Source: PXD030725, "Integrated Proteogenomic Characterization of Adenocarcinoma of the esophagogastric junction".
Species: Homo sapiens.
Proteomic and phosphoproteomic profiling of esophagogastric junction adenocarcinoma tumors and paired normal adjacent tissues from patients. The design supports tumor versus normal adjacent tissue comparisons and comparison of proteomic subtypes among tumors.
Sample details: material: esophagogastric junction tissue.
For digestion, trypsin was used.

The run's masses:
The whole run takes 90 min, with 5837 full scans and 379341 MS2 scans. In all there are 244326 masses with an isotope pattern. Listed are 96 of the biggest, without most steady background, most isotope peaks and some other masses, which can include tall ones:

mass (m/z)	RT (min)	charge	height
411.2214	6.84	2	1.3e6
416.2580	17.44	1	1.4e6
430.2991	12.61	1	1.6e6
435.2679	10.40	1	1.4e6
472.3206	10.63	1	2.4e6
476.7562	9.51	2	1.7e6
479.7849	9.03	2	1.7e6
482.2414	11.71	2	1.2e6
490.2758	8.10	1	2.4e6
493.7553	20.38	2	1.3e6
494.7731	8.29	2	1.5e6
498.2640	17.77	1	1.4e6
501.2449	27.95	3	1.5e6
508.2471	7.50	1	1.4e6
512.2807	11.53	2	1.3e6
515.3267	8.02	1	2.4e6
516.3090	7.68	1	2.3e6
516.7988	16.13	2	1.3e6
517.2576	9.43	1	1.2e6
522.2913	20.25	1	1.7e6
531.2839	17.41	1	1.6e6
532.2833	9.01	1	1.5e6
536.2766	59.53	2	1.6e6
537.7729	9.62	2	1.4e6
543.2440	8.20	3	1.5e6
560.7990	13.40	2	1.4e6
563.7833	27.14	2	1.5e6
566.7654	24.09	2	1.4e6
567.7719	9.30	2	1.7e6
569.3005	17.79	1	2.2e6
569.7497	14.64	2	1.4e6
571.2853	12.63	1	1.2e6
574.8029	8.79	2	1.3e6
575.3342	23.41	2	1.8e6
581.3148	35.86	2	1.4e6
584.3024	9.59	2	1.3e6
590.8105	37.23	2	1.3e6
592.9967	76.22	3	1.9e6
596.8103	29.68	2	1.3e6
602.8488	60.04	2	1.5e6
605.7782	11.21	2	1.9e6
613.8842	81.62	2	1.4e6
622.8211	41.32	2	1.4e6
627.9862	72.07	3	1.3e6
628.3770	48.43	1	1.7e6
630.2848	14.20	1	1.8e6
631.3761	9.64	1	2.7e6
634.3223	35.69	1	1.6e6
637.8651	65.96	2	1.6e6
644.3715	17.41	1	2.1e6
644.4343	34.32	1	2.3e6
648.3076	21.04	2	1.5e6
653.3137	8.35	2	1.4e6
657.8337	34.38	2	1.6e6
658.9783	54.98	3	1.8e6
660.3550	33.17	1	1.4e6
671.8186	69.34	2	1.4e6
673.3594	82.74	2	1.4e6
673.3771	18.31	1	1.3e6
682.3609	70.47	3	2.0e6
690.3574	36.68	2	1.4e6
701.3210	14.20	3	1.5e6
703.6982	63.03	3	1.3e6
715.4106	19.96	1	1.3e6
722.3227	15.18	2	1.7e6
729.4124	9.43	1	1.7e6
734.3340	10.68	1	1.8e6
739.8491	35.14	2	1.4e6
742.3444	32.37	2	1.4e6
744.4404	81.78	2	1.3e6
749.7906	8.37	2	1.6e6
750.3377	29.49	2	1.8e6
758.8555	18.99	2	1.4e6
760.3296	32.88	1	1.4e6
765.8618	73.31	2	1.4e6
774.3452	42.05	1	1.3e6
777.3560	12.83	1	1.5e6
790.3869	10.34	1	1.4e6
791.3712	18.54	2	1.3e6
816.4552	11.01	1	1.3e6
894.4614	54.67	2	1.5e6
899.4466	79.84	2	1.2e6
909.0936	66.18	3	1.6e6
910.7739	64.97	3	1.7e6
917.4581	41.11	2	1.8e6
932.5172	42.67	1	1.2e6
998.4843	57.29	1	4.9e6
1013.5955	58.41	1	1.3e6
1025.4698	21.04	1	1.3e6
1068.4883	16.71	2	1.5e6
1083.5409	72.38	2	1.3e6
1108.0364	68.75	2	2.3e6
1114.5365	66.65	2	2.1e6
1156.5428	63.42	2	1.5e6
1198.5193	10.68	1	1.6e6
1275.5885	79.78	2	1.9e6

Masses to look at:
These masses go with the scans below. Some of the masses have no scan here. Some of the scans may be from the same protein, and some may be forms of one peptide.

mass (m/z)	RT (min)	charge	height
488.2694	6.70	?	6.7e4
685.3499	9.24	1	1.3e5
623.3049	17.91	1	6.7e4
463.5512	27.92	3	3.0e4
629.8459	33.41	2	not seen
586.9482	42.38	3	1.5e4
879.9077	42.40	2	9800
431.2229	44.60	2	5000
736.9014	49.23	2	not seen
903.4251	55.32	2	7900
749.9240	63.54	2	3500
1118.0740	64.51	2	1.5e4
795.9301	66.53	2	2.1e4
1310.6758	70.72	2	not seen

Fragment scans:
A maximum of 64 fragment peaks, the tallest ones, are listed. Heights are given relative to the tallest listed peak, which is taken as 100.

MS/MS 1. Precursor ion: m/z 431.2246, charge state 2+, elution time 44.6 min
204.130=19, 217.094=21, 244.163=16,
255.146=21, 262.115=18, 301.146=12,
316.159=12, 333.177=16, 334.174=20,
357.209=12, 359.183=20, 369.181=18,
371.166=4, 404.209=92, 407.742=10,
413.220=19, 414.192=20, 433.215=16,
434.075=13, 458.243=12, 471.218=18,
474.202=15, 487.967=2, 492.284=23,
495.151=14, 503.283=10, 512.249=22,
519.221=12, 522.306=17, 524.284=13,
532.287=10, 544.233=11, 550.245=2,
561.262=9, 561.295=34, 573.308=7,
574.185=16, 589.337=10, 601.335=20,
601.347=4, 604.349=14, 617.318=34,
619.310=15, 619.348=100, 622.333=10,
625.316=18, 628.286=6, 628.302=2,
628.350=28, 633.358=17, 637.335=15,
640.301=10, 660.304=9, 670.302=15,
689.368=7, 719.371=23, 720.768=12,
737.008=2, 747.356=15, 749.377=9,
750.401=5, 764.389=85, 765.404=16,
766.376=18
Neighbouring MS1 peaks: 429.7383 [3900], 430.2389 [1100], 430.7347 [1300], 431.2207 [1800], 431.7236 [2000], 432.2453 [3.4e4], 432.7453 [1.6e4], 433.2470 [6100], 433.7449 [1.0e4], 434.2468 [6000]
Possible identities:
- PFNVAEGK - 99%
Source protein: Cell adhesion molecule CEACAM6 (CEACAM6, P40199) (or a close relative)
Labelled peaks: {"204.130": "y2+", "333.177": "y3+", "404.209": "y4+", "414.192": "int(NVAE)", "458.243": "b4+", "503.283": "y5+", "512.249": "b5-NH3+", "617.318": "y6+", "640.301": "b6-H2O+", "747.356": "y7-NH3+", "764.389": "y7+"}

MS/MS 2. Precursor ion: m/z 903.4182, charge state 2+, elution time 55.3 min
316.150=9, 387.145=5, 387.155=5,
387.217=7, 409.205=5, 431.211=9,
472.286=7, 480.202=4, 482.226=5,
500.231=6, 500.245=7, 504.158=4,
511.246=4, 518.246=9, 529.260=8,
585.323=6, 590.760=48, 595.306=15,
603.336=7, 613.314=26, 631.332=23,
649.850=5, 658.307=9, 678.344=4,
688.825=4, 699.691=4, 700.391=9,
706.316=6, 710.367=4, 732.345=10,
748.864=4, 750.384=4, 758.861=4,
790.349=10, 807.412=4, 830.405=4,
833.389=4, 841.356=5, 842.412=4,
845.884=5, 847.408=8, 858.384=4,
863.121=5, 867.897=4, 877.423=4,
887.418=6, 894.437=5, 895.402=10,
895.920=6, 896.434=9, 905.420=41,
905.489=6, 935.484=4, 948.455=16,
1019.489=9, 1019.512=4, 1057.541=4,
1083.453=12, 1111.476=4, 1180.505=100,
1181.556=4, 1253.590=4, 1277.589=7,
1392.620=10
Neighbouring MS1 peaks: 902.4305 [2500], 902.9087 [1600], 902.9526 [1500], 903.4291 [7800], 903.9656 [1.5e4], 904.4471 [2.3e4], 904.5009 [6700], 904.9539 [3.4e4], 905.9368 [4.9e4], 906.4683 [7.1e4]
Possible identities:
- SDLVNEEATGQFHVYP - 90%
Source protein: Cell adhesion molecule CEACAM6 (CEACAM6, P40199) (or a close relative)
Labelled peaks: {"316.150": "b3+", "511.246": "b5-H2O+", "529.260": "b5+", "658.307": "b6+", "706.316": "b13-NH3++", "841.356": "b8-NH3+", "845.884": "b15++", "847.408": "y7+", "858.384": "b8+", "948.455": "y8+", "1019.489": "y9+", "1277.589": "y11+"}

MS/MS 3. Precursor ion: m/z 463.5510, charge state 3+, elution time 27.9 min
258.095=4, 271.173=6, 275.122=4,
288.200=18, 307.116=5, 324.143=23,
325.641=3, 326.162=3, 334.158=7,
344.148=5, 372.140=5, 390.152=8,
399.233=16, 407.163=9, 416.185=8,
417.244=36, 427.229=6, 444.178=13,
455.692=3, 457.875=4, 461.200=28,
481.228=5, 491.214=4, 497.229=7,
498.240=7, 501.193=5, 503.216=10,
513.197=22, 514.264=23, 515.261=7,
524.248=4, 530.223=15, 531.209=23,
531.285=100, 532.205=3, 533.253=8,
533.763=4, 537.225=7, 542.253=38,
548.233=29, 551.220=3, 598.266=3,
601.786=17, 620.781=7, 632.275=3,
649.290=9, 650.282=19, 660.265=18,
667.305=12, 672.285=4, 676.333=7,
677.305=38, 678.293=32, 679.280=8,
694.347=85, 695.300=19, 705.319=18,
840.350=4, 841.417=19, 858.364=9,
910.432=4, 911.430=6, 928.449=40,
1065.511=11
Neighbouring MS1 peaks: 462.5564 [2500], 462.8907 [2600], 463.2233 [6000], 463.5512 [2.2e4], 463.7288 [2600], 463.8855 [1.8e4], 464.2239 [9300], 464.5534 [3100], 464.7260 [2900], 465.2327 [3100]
Possible identities:
- SC(+57.02)ALAEDPQELR - 85%
Source protein: Cell division cycle and apoptosis regulator protein 1 (CCAR1, Q8IX12)
Labelled peaks: {"271.173": "y2-NH3+", "288.200": "y2+", "399.233": "y3-H2O+", "417.244": "y3+", "457.875": "parent-NH3+++", "632.275": "b6+"}

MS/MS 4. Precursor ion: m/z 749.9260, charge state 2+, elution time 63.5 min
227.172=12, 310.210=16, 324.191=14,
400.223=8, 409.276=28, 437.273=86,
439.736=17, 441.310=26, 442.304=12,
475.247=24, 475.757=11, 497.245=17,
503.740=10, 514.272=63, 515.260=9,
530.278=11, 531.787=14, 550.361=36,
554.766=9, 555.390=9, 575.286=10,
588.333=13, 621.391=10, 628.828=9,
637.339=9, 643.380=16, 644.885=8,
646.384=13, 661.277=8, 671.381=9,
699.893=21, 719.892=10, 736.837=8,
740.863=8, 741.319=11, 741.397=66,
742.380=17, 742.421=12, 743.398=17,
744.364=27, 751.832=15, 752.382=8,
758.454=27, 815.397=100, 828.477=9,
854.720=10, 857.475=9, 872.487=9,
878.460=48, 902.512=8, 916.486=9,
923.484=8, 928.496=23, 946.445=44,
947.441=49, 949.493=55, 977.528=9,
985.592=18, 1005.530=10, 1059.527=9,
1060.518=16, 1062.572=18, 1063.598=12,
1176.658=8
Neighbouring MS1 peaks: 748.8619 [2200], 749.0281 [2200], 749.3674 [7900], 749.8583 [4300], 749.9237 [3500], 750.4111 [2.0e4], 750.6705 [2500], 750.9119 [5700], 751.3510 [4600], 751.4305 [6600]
Possible identities:
- (-18.01)-EVLLLAHNLPQNR - 75%
Source protein: Cell adhesion molecule CEACAM6 (CEACAM6, P40199), if the peptide is right
Labelled peaks: {"324.191": "b3+", "437.273": "b4+", "439.736": "y7++", "475.247": "y8++", "497.245": "y4-NH3+", "514.272": "y4+", "531.787": "y9++", "550.361": "b5+", "588.333": "y10++", "621.391": "b6+", "644.885": "y11++", "741.397": "y6+", "758.454": "b7+", "872.487": "b8+", "878.460": "y7+", "949.493": "y8+", "985.592": "b9+", "1062.572": "y9+"}

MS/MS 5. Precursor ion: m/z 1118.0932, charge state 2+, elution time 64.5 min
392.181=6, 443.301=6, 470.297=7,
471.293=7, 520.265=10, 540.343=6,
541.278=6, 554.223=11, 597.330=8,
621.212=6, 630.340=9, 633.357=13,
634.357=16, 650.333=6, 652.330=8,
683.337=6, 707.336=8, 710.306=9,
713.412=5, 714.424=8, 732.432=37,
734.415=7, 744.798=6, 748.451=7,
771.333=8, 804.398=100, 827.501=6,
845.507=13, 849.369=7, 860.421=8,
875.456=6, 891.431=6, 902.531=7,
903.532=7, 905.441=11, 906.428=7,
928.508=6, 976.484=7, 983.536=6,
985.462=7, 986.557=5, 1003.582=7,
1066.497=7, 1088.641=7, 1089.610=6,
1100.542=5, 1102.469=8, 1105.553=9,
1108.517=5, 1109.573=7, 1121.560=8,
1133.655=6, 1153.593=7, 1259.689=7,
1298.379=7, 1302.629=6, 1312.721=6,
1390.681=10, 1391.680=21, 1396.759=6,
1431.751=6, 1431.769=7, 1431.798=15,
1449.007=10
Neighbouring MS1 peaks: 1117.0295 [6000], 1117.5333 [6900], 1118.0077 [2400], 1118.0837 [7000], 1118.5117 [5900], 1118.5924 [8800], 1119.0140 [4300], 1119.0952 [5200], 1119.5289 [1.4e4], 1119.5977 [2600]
Possible identities:
- SLIVGYVIGTQQATPGPAYSGR - 99%
Source protein: Cell adhesion molecule CEACAM6 (CEACAM6, P40199)
Labelled peaks: {"470.297": "b5+", "633.357": "b6+", "650.333": "y6+", "707.336": "y7+", "714.424": "b7-H2O+", "732.432": "b7+", "804.398": "y8+", "827.501": "b8-H2O+", "845.507": "b8+", "902.531": "b9+", "903.532": "b9+ isotope", "905.441": "y9+", "976.484": "y10+", "1003.582": "b10+", "1109.573": "parent-NH3++", "1259.689": "b12+", "1312.721": "b13-H2O+", "1390.681": "y14+", "1431.798": "b14+"}

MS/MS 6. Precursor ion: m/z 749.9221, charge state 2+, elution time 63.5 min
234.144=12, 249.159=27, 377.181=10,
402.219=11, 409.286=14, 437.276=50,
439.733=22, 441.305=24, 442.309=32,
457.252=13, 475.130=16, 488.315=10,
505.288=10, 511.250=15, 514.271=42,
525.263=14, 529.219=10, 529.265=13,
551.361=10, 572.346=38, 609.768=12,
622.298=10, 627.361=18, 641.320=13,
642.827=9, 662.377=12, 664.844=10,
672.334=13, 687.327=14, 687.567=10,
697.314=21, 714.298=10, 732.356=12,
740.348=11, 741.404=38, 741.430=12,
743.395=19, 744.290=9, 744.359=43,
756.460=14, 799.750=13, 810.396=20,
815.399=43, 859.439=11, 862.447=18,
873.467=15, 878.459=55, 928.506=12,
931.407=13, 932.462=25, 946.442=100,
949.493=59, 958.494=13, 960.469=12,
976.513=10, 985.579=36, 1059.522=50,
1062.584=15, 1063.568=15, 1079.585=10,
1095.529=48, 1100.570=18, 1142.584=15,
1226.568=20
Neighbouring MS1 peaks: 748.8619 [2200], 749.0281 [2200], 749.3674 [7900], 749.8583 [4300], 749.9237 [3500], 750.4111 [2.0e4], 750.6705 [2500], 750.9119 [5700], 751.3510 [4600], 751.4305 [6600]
Possible identities:
- (-18.01)-EVLLLAHNLPQNR - 50%
Source protein: Cell adhesion molecule CEACAM6 (CEACAM6, P40199), if the peptide is right
Labelled peaks: {"437.276": "b4+", "439.733": "y7++", "514.271": "y4+", "627.361": "y5+", "741.404": "y6+", "878.459": "y7+", "932.462": "y8-NH3+", "949.493": "y8+", "985.579": "b9+", "1062.584": "y9+"}

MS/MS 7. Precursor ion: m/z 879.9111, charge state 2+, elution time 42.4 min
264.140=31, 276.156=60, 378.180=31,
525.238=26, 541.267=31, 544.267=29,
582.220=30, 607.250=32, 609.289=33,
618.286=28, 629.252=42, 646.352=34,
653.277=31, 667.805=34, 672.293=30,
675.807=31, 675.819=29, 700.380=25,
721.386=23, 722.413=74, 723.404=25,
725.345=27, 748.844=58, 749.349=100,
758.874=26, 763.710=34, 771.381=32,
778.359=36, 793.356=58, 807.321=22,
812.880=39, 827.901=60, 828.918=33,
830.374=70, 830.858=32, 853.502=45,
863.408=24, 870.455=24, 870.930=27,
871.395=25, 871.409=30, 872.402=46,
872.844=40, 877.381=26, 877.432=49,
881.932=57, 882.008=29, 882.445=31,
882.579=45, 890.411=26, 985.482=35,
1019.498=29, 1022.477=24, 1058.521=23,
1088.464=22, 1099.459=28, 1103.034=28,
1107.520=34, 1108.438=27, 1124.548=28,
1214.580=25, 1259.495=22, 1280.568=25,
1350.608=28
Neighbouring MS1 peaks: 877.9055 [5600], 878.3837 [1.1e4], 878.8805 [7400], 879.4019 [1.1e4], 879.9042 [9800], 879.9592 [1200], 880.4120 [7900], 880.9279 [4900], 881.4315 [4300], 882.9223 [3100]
Possible identities:
- VYFDQSHC(+57.02)GYLLEK - 99%
Source protein: Cell division cycle and apoptosis regulator protein 1 (CCAR1, Q8IX12)
Labelled peaks: {"276.156": "y2+", "525.238": "b4+", "609.289": "y10-NH3++", "629.252": "b10++", "722.413": "y6+", "748.844": "y12++", "749.349": "y12++ isotope", "830.374": "y13++", "871.395": "parent-NH3++", "877.381": "b7+", "882.445": "y7+", "1019.498": "y8+"}

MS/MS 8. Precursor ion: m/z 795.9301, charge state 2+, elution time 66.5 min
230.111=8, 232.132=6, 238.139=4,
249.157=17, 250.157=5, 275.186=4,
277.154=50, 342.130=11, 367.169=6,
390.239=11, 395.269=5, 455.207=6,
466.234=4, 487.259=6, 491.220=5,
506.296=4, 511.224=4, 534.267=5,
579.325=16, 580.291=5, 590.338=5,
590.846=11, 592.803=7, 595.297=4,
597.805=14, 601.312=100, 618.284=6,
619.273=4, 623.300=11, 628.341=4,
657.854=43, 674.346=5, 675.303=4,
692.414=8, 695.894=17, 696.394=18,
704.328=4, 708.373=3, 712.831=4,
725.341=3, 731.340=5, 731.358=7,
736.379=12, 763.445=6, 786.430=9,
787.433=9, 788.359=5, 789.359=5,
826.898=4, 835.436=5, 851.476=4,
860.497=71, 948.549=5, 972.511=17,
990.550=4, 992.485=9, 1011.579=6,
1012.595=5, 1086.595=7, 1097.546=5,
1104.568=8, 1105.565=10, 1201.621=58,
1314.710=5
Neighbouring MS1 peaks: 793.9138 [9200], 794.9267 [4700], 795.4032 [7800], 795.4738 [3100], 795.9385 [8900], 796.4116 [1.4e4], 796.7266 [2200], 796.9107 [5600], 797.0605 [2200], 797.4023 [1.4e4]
Possible identities:
- YILPDEPAIIVHPN - 99%
Source protein: Cell division cycle and apoptosis regulator protein 1 (CCAR1, Q8IX12)
Labelled peaks: {"230.111": "y2+", "249.157": "a2+", "277.154": "b2+", "342.130": "int(PDE)", "367.169": "y3+", "390.239": "b3+", "466.234": "y4+", "579.325": "y5+", "592.803": "y11-NH3++", "601.312": "y11++", "623.300": "int(PDEPAI)", "657.854": "y12++", "692.414": "y6+", "731.358": "b6+", "763.445": "y7+", "860.497": "y8+", "972.511": "y9-NH3+", "1104.568": "y10+", "1105.565": "y10+ isotope", "1201.621": "y11+", "1314.710": "y12+"}

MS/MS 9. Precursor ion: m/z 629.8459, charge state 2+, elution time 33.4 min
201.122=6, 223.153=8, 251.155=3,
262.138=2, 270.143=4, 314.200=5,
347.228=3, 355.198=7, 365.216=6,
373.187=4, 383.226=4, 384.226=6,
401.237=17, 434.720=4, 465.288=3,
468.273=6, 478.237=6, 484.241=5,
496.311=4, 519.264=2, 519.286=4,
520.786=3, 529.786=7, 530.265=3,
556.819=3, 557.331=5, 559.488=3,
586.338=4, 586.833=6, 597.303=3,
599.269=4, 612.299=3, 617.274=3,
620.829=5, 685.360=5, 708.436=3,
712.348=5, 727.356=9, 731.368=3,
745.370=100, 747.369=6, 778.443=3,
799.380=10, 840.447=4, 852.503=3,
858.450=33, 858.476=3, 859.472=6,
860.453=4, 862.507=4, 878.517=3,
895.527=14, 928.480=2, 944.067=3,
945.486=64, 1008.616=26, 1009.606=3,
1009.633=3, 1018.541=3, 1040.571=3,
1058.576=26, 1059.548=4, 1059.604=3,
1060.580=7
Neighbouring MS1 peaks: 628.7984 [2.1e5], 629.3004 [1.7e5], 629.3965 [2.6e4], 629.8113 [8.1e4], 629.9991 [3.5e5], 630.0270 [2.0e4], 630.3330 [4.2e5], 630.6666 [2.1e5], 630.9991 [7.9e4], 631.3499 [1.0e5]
Possible identities:
- SLLSLPEKEDK - 99%
Source protein: Cell division cycle and apoptosis regulator protein 1 (CCAR1, Q8IX12)
Labelled peaks: {"201.122": "b2+", "262.138": "y2+", "314.200": "b3+", "355.198": "int(PEK)", "373.187": "y6++", "383.226": "b4-H2O+", "401.237": "b4+", "484.241": "int(PEKE)", "496.311": "b5-H2O+", "520.786": "y9-H2O++", "529.786": "y9++", "586.338": "y10++", "620.829": "parent-H2O++", "727.356": "y6-H2O+", "745.370": "y6+", "840.447": "y7-H2O+", "858.450": "y7+", "945.486": "y8+", "1040.571": "y9-H2O+", "1058.576": "y9+"}

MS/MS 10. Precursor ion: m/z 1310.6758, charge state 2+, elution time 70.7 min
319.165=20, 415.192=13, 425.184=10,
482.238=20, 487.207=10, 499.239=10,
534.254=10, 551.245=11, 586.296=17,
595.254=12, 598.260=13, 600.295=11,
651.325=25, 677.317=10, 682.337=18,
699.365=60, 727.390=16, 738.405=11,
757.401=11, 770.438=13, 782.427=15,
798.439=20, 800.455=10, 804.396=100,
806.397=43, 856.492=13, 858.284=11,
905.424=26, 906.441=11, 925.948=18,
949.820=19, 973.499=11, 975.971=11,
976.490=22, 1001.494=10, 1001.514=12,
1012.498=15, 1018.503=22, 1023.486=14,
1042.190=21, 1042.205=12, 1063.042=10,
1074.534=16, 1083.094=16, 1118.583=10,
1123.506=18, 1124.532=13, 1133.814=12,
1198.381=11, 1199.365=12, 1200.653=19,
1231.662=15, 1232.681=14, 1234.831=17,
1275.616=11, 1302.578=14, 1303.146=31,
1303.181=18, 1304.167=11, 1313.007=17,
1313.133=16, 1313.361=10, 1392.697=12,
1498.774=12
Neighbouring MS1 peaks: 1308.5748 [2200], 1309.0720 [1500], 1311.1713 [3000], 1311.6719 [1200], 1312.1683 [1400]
Compared with scan 5, this peptide measures about 385.17 Da heavier. Recurring here: scan 5's y8+ and y10+. Moved by the same mass: scan 5's b6+ to 1018.503 (b10+ here).
Possible identities:
- VDGNSLIVGYVIGTQQATPGPAYSGR - 60%
Source protein: Cell adhesion molecule CEACAM6 (CEACAM6, P40199), if the peptide is right
Labelled peaks: {"415.192": "int(GTQQ)", "482.238": "y4+", "682.337": "b7-NH3+", "699.365": "b7+", "770.438": "a8+", "798.439": "b8+", "804.396": "y8+", "976.490": "y10+", "1001.494": "b10-NH3+", "1018.503": "b10+", "1498.774": "b15-H2O+"}

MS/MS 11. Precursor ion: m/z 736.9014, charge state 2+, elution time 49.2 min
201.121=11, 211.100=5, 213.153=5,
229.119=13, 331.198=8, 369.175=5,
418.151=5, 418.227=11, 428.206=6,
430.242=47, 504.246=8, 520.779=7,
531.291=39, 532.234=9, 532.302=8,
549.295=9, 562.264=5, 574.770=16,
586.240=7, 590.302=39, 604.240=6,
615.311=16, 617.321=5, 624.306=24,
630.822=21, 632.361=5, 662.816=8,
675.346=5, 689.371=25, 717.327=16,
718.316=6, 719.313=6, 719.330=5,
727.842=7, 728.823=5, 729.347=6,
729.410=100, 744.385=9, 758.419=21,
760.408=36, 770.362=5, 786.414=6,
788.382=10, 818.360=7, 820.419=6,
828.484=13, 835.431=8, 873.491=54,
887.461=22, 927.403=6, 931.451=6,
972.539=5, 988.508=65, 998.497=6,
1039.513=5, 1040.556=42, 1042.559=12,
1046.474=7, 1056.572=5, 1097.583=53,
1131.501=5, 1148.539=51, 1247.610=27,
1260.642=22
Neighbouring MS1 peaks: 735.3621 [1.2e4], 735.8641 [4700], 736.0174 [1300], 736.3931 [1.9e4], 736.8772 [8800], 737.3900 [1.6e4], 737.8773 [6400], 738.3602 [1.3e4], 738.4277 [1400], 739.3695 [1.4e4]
Possible identities:
- VLYGPDVPTISPSK - 99%
Source protein: Cell adhesion molecule CEACAM6 (CEACAM6, P40199)
Labelled peaks: {"331.198": "y3+", "369.175": "int(GPDV)", "418.227": "y4+", "520.779": "y10++", "549.295": "y11++", "630.822": "y12++", "632.361": "y6+", "729.410": "y7+", "744.385": "b7+", "828.484": "y8+", "1040.556": "y10+", "1097.583": "y11+", "1260.642": "y12+"}

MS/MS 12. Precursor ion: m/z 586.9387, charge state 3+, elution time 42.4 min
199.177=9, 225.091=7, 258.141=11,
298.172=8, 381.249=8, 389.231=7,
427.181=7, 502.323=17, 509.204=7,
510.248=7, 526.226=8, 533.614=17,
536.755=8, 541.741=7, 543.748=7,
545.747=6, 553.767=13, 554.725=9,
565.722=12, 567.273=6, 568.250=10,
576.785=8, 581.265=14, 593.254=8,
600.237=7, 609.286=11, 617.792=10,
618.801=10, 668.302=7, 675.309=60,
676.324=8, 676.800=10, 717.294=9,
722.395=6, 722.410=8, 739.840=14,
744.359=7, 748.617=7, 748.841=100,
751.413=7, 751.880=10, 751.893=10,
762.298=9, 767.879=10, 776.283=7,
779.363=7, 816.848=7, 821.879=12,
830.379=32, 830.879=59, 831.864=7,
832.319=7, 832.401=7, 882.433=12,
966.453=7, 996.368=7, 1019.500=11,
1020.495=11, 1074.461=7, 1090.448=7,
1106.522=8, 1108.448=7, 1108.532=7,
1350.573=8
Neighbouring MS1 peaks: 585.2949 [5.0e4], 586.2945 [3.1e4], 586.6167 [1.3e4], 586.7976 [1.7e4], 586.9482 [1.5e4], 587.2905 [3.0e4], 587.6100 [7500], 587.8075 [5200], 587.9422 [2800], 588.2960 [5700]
The same neutral mass as scan 7, in a different charge state and at about the same time. The peaks in common include scan 7's y6+, y7+, y8+, y12++ and y13++.
Possible identities:
- VYFDQSHC(+57.02)GYLLEK - 99%
Source protein: Cell division cycle and apoptosis regulator protein 1 (CCAR1, Q8IX12)
Labelled peaks: {"258.141": "y2-H2O+", "502.323": "y4+", "510.248": "y8++", "553.767": "y9++", "581.265": "parent-NH3+++", "609.286": "y10-NH3++", "617.792": "y10++", "675.309": "y11++", "676.800": "b11-H2O++", "722.410": "y6+", "739.840": "y12-H2O++", "748.841": "y12++", "821.879": "y13-NH3++", "830.379": "y13++", "830.879": "y13++ isotope", "882.433": "y7+", "1019.500": "y8+", "1020.495": "y8+ isotope", "1106.522": "y9+"}

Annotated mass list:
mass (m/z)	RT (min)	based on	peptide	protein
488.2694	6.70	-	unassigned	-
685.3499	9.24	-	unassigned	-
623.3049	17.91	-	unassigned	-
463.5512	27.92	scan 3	SC(+57.02)ALAEDPQELR	CCAR1
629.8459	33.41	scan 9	SLLSLPEKEDK	CCAR1
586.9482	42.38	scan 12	VYFDQSHC(+57.02)GYLLEK	CCAR1
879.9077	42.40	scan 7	VYFDQSHC(+57.02)GYLLEK	CCAR1
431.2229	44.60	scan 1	PFNVAEGK	CEACAM6 (or a close relative)
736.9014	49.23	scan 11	VLYGPDVPTISPSK	CEACAM6
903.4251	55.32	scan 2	SDLVNEEATGQFHVYP	CEACAM6 (or a close relative)
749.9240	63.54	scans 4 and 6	(-18.01)-EVLLLAHNLPQNR (uncertain)	CEACAM6, if the peptide is right
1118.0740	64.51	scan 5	SLIVGYVIGTQQATPGPAYSGR	CEACAM6
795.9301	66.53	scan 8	YILPDEPAIIVHPN	CCAR1
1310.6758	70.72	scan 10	VDGNSLIVGYVIGTQQATPGPAYSGR (uncertain)	CEACAM6, if the peptide is right

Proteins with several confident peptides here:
- Scans 1, 2, 5 and 11: 4 peptides of Cell adhesion molecule CEACAM6 (CEACAM6, P40199). These scans cover residues 42-49, 77-98, 127-142 and 233-246 of its 344 residues. 2 of the peptides could also come from a close relative. Scans 4, 6 and 10 may belong here too.
- Scans 3, 7, 8, 9 and 12: 4 peptides of Cell division cycle and apoptosis regulator protein 1 (CCAR1, Q8IX12). These scans cover residues 464-475, 721-734, 789-799 and 930-943 of its 1150 residues.